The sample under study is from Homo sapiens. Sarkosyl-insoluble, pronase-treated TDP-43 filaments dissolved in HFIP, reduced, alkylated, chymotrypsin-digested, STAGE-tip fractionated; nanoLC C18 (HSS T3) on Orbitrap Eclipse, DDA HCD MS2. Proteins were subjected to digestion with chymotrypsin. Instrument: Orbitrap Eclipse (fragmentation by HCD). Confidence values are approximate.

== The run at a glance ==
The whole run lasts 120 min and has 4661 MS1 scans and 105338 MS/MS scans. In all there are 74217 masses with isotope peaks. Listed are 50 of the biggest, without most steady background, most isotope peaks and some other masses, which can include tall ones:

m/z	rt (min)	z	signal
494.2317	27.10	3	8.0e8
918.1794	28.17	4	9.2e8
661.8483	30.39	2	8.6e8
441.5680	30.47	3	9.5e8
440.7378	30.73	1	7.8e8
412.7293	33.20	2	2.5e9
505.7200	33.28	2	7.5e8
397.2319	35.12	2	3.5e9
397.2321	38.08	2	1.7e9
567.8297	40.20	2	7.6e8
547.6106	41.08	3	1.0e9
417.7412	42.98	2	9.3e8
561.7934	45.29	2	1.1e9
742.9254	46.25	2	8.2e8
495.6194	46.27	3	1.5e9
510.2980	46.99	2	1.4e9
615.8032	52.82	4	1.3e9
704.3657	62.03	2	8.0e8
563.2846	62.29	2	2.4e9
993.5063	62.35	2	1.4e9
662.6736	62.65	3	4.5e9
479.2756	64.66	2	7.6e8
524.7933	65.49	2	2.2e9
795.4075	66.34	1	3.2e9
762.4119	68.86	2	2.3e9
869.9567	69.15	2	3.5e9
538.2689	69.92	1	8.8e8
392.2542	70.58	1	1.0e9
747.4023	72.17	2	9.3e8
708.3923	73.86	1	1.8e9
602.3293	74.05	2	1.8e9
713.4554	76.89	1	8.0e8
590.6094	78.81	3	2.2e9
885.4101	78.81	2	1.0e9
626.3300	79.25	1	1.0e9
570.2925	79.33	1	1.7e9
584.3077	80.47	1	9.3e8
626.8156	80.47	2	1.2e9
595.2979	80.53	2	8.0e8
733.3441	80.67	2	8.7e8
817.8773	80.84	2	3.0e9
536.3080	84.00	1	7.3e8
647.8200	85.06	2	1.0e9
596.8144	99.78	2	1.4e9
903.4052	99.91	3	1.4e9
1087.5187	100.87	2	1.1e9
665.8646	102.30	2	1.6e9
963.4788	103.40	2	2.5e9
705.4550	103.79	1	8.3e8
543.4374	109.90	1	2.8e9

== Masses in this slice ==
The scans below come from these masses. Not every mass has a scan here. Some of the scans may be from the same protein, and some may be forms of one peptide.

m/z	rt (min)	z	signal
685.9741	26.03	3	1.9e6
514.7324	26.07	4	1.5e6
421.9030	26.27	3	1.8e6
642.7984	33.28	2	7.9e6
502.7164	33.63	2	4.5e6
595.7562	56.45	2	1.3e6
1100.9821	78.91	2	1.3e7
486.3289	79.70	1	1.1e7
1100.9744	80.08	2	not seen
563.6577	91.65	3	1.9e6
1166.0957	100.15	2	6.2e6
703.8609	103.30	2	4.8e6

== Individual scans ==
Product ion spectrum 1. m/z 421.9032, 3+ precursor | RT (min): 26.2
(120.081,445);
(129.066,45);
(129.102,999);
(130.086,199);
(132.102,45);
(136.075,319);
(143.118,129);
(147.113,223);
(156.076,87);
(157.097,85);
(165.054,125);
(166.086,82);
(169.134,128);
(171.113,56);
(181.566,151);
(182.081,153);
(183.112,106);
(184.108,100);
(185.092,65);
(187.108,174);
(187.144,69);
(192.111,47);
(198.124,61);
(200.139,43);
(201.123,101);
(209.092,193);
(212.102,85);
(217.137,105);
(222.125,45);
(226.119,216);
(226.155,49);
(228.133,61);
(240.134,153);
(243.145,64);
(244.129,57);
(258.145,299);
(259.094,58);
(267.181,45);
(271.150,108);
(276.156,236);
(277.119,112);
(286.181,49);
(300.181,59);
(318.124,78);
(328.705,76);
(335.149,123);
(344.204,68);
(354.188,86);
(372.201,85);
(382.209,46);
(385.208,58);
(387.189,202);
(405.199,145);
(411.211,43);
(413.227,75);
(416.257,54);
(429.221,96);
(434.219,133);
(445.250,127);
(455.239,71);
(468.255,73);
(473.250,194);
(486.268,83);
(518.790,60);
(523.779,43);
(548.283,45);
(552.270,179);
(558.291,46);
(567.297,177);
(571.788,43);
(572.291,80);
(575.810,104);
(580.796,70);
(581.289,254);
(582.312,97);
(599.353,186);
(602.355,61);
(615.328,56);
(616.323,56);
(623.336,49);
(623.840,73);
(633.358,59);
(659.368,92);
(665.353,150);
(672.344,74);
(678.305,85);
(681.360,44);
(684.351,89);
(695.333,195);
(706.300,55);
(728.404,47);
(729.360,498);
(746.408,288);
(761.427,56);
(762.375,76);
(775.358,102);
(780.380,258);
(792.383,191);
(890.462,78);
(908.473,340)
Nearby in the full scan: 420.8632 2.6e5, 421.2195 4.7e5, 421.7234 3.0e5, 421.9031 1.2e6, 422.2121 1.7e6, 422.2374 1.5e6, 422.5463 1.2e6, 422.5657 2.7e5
Identified fragments: 147.113 y1 | 276.156 y2 | 405.199 y3 | 552.270 y4 | 665.353 y5 | 780.380 y6 | 908.473 y7 | 518.790 y8++ | 575.810 y9++ | 228.133 b2 | 599.353 b5 | 300.181 b5++ | 129.102 y1-H2O | 130.086 y1-NH3 | 258.145 y2-H2O | 387.189 y3-H2O | 762.375 y6-H2O | 890.462 y7-H2O | 567.297 y9-NH3++ | 486.268 b8-NH3++ | 200.139 a2 | 120.081 F immonium
Best hit: LNKKDIFEEK - 0.50 or LNKKDLFEEK - 0.50
Mass alone cannot separate the I and L versions.
From: Guanine nucleotide-binding protein G(i) subunit alpha-2 (GNAI2, P04899) (or a close relative)

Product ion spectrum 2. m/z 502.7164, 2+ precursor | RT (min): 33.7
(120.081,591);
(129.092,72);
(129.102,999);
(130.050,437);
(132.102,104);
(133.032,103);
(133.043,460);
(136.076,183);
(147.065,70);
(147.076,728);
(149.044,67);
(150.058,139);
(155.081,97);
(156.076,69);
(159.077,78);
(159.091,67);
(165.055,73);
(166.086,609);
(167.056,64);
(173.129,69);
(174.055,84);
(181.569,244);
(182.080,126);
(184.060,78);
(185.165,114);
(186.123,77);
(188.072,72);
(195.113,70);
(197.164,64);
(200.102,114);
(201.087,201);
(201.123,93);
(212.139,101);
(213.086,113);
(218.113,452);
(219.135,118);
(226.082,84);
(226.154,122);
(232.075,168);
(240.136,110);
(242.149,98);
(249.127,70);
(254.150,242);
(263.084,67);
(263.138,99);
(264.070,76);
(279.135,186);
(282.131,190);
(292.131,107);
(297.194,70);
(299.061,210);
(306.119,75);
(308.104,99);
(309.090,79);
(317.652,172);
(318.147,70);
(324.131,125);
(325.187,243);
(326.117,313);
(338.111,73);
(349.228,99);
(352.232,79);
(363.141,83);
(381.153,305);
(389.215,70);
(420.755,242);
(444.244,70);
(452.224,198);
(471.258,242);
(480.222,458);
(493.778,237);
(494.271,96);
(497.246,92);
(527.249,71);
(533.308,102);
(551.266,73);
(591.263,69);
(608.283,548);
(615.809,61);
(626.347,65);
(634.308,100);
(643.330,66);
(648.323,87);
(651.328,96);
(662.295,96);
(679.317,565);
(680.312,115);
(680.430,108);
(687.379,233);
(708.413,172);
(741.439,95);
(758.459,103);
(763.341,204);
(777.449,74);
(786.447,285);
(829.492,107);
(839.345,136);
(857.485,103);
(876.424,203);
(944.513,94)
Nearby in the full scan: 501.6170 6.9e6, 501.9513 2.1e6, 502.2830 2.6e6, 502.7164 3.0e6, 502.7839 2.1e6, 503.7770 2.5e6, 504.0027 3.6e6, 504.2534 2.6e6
Identified fragments: 166.086 y1 | 326.117 y2 | 324.131 b3 | 381.153 b4 | 480.222 b5 | 608.283 b6 | 679.317 b7 | 839.345 b8 | 308.104 y2-H2O | 306.119 b3-H2O | 363.141 b4-H2O | 662.295 b7-NH3 | 159.077 a2 | 452.224 a5 | 120.081 F immonium | 133.043 C(cam) immonium
Best hit: ADHGVQAC(+57.02)F - 0.99
From: Guanine nucleotide-binding protein G(i) subunit alpha-2 (GNAI2, P04899)

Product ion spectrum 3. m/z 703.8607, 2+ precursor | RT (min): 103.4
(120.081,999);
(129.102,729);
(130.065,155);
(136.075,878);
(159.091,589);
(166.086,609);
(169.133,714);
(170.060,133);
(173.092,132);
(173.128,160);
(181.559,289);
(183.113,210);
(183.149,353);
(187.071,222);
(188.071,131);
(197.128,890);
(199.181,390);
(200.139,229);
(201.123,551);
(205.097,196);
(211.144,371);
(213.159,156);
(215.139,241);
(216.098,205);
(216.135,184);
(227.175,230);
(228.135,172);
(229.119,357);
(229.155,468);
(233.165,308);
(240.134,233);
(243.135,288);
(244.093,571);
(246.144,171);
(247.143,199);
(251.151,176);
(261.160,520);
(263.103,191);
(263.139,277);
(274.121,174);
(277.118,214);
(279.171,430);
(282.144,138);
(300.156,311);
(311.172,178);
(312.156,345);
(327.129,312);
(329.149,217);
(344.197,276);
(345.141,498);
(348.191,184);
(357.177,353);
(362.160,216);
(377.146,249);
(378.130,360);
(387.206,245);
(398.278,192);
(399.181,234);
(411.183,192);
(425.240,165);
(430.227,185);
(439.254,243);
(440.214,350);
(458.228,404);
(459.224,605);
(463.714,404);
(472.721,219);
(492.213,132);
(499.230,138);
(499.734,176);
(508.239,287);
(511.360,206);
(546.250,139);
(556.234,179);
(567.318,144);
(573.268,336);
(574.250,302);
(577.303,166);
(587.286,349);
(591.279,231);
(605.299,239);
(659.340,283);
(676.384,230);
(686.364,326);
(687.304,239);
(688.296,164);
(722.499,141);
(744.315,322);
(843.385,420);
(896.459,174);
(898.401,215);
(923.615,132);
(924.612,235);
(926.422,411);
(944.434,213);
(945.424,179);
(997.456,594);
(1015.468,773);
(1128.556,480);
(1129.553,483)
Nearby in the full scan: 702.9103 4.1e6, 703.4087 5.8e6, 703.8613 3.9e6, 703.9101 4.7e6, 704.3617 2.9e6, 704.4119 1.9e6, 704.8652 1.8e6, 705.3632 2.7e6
Identified fragments: 166.086 y1 | 279.171 y2 | 251.151 b2 | 411.183 b3 | 744.315 b6 | 843.385 b7 | 944.434 b8 | 472.721 b8++ | 1015.468 b9 | 508.239 b9++ | 1128.556 b10 | 261.160 y2-H2O | 926.422 b8-H2O | 463.714 b8-H2O++ | 997.456 b9-H2O | 499.230 b9-H2O++ | 120.081 F immonium | 1129.553 b10 isotope
Best hit: IHC(+57.02)FEGVTAIIF - 0.99
From: Guanine nucleotide-binding protein G(i) subunit alpha-2 (GNAI2, P04899) (or a close relative)

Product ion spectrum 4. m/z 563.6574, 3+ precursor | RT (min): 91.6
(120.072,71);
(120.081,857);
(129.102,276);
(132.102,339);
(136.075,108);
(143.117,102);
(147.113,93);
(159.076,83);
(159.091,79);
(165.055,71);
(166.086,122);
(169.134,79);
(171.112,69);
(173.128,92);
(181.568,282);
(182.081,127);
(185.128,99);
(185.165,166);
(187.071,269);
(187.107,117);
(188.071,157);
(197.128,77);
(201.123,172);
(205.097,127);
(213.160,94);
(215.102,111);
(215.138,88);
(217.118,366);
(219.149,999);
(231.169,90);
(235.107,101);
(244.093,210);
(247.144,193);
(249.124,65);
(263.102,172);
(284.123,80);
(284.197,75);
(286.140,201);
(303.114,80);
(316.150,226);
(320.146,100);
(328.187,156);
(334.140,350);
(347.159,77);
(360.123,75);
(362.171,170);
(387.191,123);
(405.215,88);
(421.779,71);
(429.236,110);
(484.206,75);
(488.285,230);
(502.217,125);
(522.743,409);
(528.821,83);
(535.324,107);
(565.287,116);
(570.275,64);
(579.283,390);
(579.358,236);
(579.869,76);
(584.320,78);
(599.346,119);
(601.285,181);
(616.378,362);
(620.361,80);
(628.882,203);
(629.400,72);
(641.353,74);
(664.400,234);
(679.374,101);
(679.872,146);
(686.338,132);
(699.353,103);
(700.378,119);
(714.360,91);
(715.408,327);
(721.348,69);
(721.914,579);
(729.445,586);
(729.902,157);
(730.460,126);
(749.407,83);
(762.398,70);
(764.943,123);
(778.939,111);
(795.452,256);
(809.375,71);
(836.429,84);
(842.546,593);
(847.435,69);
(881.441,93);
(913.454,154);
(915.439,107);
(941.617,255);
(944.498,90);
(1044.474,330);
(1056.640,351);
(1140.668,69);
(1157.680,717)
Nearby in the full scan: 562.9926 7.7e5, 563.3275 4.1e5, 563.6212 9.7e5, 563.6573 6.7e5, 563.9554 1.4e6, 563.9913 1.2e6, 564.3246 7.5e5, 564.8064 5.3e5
Identified fragments: 147.113 y1 | 488.285 y4 | 616.378 y5 | 842.546 y7 | 421.779 y7++ | 941.617 y8 | 1056.640 y9 | 528.821 y9++ | 1157.680 y10 | 628.882 y11++ | 664.400 y12++ | 721.914 y13++ | 795.452 y14++ | 247.144 b2 | 362.171 b3 | 129.102 y1-H2O | 599.346 y5-NH3 | 1140.668 y10-NH3 | 219.149 a2 | 286.140 int(DAV) | 316.150 int(VTD) | 328.187 int(DVI) | 334.140 int(FDA) | 429.236 int(TDVI) | 120.081 F immonium
Best hit: VFDAVTDVIIKNNLK - 0.99
From: Guanine nucleotide-binding protein G(i) subunit alpha-2 (GNAI2, P04899) (or a close relative)

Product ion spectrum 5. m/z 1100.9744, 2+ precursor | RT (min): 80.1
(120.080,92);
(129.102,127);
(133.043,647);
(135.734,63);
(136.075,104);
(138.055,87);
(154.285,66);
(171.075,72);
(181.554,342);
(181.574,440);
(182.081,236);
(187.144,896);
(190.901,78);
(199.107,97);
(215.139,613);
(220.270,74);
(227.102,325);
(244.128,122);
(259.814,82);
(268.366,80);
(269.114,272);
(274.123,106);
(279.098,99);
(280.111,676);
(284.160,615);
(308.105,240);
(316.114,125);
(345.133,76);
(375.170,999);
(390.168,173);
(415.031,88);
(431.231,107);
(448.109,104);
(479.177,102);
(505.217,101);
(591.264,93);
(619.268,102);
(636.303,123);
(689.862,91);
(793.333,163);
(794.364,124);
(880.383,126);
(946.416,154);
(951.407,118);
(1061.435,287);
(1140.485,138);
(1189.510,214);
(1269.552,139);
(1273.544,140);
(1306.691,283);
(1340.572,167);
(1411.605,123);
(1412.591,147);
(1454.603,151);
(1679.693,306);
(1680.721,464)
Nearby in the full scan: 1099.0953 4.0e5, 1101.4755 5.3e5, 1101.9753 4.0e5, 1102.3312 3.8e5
Identified fragments: 182.081 y1 | 269.114 y2 | 946.416 y8 | 1061.435 y9 | 1189.510 y11 | 1679.693 y15 | 215.139 b2 | 375.170 b3 | 1140.485 b10 | 1273.544 y12-NH3 | 187.144 a2 | 316.114 int(DEA) | 390.168 int(PEY) | 479.177 int(YDEA) | 619.268 int(PEYTGA) | 120.080 F immonium | 133.043 C(cam) immonium | 136.075 Y immonium
Best hit: TIC(+57.02)FPEYTGAN(+0.98)KYDEAASY - 0.90
From: Guanine nucleotide-binding protein G(i) subunit alpha-2 (GNAI2, P04899)

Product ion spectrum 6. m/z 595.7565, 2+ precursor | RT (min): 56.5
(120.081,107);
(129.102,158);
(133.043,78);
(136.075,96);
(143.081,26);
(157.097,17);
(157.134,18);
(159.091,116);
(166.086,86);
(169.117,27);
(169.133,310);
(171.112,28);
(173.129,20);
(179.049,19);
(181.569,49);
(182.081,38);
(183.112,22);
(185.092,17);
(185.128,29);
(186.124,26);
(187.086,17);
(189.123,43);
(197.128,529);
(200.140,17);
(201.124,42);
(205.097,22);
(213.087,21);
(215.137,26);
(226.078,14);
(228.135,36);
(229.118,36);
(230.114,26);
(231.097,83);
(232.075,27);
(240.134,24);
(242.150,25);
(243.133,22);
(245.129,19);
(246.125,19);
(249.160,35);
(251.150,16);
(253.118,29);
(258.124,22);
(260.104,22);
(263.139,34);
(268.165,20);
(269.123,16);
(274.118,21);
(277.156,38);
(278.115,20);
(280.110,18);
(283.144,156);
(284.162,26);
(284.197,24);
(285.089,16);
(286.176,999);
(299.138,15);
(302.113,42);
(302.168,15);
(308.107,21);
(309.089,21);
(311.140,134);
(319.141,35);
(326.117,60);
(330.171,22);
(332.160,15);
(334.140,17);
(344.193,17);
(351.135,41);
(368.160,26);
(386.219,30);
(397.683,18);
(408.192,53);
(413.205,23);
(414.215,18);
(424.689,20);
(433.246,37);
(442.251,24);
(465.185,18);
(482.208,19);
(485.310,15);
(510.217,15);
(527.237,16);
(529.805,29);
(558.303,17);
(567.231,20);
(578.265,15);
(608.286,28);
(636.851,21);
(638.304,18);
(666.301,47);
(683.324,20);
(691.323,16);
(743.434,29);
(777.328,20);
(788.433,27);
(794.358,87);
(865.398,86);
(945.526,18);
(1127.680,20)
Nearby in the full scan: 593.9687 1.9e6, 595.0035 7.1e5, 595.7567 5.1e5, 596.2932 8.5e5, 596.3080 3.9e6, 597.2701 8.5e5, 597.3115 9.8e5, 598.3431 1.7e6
Against scan 2, the neutral mass is about 186.08 Da heavier. The peaks in common include that scan's y1 and y2. Moved by the same mass: that scan's b4 to 567.231 (b5 here), b5 to 666.301 (b6 here), b6 to 794.358 (b7 here), b7 to 865.398 (b8 here).
Identified fragments: 166.086 y1 | 326.117 y2 | 258.124 b2 | 567.231 b5 | 666.301 b6 | 794.358 b7 | 397.683 b7++ | 865.398 b8 | 308.107 y2-H2O | 777.328 b7-NH3 | 424.689 b8-NH3++ | 638.304 a6 | 120.081 F immonium | 133.043 C(cam) immonium | 159.091 W immonium
Best hit: WADHGVQAC(+57.02)F - 0.90
From: Guanine nucleotide-binding protein G(i) subunit alpha-2 (GNAI2, P04899)

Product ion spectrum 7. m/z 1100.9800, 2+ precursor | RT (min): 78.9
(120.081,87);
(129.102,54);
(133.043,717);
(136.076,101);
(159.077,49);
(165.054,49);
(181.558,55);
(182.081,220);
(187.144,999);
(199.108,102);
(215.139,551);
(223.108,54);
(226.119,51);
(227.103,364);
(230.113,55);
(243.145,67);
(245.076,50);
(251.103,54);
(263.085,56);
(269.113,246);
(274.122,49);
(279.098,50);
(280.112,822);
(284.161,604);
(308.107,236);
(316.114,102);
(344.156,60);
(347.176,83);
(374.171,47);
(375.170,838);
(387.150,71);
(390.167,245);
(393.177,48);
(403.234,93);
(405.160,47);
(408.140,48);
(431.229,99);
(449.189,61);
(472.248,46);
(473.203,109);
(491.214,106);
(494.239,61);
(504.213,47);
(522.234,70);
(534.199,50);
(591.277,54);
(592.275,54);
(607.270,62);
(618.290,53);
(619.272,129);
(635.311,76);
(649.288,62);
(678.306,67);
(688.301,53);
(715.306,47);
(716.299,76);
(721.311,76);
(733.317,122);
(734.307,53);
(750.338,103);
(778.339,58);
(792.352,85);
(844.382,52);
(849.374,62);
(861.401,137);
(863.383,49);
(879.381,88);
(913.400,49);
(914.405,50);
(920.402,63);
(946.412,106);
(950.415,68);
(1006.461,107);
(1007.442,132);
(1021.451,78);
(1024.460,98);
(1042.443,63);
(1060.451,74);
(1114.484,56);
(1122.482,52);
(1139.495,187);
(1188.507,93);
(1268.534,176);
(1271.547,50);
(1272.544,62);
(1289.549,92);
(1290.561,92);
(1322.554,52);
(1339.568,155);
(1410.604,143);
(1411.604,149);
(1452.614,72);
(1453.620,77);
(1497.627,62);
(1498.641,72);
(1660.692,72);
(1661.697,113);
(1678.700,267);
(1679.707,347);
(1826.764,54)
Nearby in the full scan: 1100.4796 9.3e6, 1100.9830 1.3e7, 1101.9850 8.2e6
Identified fragments: 182.081 y1 | 269.113 y2 | 946.412 y8 | 1060.451 y9 | 1188.507 y11 | 1289.549 y12 | 1452.614 y13 | 1678.700 y15 | 913.400 y16++ | 215.139 b2 | 375.170 b3 | 522.234 b4 | 251.103 y2-H2O | 393.177 y4-H2O | 1042.443 y9-H2O | 1114.484 y10-NH3 | 1271.547 y12-H2O | 1272.544 y12-NH3 | 1660.692 y15-H2O | 1661.697 y15-NH3 | 1122.482 b10-H2O | 187.144 a2 | 347.176 a3 | 494.239 a4 | 230.113 int(TGA) | 316.114 int(DEA) | 344.156 int(TGAN) | 374.171 int(FPE) | 387.150 int(DEAA) | 390.167 int(PEY) | 405.160 int(C(+57.02)FP) | 408.140 int(YDE) | 491.214 int(PEYT) | 534.199 int(C(+57.02)FPE) | 619.272 int(PEYTGA) | 120.081 F immonium | 133.043 C(cam) immonium | 136.076 Y immonium | 1290.561 y12 isotope | 1453.620 y13 isotope | 1679.707 y15 isotope
Best hit: TIC(+57.02)FPEYTGANKYDEAASY isolated at M+1 - 0.99
From: Guanine nucleotide-binding protein G(i) subunit alpha-2 (GNAI2, P04899)

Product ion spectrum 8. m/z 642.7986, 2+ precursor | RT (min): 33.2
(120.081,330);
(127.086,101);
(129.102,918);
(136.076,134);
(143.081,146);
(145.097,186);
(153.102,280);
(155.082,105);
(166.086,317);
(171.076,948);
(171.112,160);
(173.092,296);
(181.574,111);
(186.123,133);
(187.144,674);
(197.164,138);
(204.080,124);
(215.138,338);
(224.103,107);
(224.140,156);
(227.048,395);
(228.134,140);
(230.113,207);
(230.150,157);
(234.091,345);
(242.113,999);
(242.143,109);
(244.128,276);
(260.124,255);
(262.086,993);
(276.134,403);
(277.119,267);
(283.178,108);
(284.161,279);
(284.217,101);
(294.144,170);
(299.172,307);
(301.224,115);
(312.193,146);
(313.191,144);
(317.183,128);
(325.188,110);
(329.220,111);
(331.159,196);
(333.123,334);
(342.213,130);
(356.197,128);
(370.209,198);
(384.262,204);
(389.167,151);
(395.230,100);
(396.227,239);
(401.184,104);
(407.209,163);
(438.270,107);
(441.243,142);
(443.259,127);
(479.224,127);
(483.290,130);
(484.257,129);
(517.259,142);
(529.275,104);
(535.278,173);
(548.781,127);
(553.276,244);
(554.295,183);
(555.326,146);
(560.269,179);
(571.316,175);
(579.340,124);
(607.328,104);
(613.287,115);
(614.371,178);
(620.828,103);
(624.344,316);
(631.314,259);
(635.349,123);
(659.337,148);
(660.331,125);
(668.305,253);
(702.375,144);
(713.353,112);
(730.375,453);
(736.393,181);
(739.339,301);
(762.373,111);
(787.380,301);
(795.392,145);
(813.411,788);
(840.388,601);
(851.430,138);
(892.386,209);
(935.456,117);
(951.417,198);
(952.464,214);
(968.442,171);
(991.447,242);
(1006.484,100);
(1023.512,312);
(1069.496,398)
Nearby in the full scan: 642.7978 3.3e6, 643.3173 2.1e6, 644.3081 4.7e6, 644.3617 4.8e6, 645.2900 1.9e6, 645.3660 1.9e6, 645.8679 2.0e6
Identified fragments: 166.086 y1 | 294.144 y2 | 635.349 y5 | 736.393 y6 | 851.430 y7 | 952.464 y8 | 1023.512 y9 | 262.086 b2 | 333.123 b3 | 892.386 b8 | 991.447 b9 | 560.269 b10++ | 276.134 y2-H2O | 277.119 y2-NH3 | 935.456 y8-NH3 | 1006.484 y9-NH3 | 234.091 a2 | 120.081 F immonium
Best hit: TC(+57.02)ATDTKNVQF - 0.99
From: Guanine nucleotide-binding protein G(i) subunit alpha-2 (GNAI2, P04899) (or a close relative)

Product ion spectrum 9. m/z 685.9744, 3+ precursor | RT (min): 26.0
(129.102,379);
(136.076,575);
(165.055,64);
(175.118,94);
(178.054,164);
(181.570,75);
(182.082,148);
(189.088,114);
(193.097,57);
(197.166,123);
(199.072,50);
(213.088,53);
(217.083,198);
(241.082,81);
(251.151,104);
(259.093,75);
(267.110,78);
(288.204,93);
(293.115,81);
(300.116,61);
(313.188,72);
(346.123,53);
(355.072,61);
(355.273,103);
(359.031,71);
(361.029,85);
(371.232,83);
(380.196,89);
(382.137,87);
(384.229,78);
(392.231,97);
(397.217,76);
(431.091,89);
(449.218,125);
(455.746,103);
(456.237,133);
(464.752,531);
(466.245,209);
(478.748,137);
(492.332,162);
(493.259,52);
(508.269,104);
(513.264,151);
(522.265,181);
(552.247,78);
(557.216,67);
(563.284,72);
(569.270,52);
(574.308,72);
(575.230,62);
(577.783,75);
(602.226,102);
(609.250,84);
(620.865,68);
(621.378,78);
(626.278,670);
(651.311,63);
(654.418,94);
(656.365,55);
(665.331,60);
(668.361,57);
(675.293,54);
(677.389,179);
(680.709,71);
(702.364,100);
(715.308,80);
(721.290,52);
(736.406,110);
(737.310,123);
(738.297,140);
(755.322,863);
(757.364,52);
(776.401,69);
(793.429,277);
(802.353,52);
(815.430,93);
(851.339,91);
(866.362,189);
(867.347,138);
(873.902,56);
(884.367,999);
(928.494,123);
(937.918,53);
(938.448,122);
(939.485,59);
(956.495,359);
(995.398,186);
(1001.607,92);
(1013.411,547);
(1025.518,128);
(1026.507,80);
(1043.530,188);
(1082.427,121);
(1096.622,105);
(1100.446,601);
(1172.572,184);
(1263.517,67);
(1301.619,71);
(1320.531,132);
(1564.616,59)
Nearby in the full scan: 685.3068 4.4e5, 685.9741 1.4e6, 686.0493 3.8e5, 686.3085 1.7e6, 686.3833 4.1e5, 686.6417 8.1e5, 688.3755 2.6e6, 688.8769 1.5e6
Identified fragments: 182.082 y1 | 466.245 y3 | 626.278 y4 | 755.322 y5 | 884.367 y6 | 1013.411 y7 | 1100.446 y8 | 1263.517 y9 | 1320.531 y10 | 1564.616 y12 | 851.339 y13++ | 355.273 b3 | 492.332 b4 | 621.378 b5 | 736.406 b6 | 793.429 b7 | 397.217 b7++ | 956.495 b8 | 478.748 b8++ | 1043.530 b9 | 522.265 b9++ | 1172.572 b10 | 1301.619 b11 | 651.311 b11++ | 873.902 b14++ | 937.918 b15++ | 293.115 y2-NH3 | 449.218 y3-NH3 | 609.250 y4-NH3 | 737.310 y5-H2O | 738.297 y5-NH3 | 866.362 y6-H2O | 867.347 y6-NH3 | 995.398 y7-H2O | 1082.427 y8-H2O | 776.401 b7-NH3 | 1025.518 b9-H2O | 1026.507 b9-NH3 | 513.264 b9-H2O++ | 577.783 b10-H2O++ | 928.494 a8 | 189.088 int(SE-CO) | 199.072 int(SE-H2O) | 217.083 int(SE) | 241.082 int(EE-H2O) | 251.151 int(IH) | 259.093 int(EE) | 267.110 int(HE) | 380.196 int(IHE) | 382.137 int(HED) | 575.230 int(EEC(+57.02)R) | 136.076 Y immonium
Best hit: KIIHEDGYSEEEC(+57.02)RQY - 0.99
From: Guanine nucleotide-binding protein G(i) subunit alpha-2 (GNAI2, P04899)

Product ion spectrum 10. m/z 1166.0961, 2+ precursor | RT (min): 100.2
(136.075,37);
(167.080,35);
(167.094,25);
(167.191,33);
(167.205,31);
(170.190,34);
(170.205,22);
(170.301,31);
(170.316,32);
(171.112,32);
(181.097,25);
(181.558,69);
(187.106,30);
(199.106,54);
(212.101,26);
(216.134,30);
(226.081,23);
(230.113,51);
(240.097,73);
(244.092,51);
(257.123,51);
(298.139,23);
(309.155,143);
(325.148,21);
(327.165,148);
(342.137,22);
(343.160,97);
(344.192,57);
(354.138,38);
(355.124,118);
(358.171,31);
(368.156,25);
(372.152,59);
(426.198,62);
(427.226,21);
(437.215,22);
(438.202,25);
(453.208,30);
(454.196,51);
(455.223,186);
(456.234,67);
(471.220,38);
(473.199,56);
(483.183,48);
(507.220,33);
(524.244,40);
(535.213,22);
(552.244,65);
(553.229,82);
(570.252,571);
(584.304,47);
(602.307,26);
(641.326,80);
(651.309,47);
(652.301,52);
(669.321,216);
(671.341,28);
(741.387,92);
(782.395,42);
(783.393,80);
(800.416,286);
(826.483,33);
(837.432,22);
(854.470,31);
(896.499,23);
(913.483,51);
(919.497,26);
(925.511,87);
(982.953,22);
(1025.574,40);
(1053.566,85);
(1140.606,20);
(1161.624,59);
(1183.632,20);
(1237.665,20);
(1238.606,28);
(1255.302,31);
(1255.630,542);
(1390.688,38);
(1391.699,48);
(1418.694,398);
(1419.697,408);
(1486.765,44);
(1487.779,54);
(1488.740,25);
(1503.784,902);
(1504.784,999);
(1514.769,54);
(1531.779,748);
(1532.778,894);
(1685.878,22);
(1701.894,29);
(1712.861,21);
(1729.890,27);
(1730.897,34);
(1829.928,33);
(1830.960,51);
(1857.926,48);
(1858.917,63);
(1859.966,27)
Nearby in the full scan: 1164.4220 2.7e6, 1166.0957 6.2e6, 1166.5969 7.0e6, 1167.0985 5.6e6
Identified fragments: 602.307 y5 | 800.416 y7 | 913.483 y8 | 343.160 b3 | 741.387 b6 | 854.470 b7 | 925.511 b8 | 1053.566 b9 | 1140.606 b10 | 1255.630 b11 | 1418.694 b12 | 1531.779 b13 | 1729.890 b15 | 1857.926 b16 | 584.304 y5-H2O | 782.395 y7-H2O | 783.393 y7-NH3 | 1858.917 y16-NH3 | 325.148 b3-H2O | 837.432 b7-NH3 | 1238.606 b11-NH3 | 1514.769 b13-NH3 | 1712.861 b15-NH3 | 826.483 a7 | 1025.574 a9 | 1390.688 a12 | 1503.784 a13 | 1829.928 a16 | 309.155 int(PTQ-H2O) | 327.165 int(PTQ) | 358.171 int(TQQ) | 372.152 int(QQD) | 455.223 int(PTQQ) | 471.220 int(QQDV) | 473.199 int(TQQD) | 570.252 int(PTQQD) | 669.321 int(PTQQDV) | 136.075 Y immonium | 1391.699 a12 isotope | 1419.697 b12 isotope | 1504.784 a13 isotope | 1532.778 b13 isotope | 1730.897 b15 isotope
Best hit: LNDLERIAQSDYIPTQQDVL - 0.99
From: Guanine nucleotide-binding protein G(i) subunit alpha-2 (GNAI2, P04899)

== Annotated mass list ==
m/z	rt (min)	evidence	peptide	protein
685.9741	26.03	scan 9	KIIHEDGYSEEEC(+57.02)RQY	GNAI2
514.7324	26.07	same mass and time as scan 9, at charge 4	KIIHEDGYSEEEC(+57.02)RQY	GNAI2
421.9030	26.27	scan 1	LNKKDIFEEK (I or L uncertain)	GNAI2 (or a close relative)
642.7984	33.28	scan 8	TC(+57.02)ATDTKNVQF	GNAI2 (or a close relative)
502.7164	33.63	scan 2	ADHGVQAC(+57.02)F	GNAI2
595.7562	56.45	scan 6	WADHGVQAC(+57.02)F	GNAI2
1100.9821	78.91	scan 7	TIC(+57.02)FPEYTGANKYDEAASY isolated at M+1	GNAI2
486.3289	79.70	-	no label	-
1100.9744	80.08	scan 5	TIC(+57.02)FPEYTGAN(+0.98)KYDEAASY	GNAI2
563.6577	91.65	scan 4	VFDAVTDVIIKNNLK	GNAI2 (or a close relative)
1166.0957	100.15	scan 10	LNDLERIAQSDYIPTQQDVL	GNAI2
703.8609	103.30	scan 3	IHC(+57.02)FEGVTAIIF	GNAI2 (or a close relative)

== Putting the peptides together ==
- Scans 1, 2, 3, 4, 5, 6, 7, 8, 9 and 10: 9 peptides of Guanine nucleotide-binding protein G(i) subunit alpha-2 (GNAI2, P04899). These scans cover residues 54-69, 132-141, 157-176, 213-224, 269-278, 285-303 and 325-350 of its 355 residues. 4 of the peptides could also come from a close relative.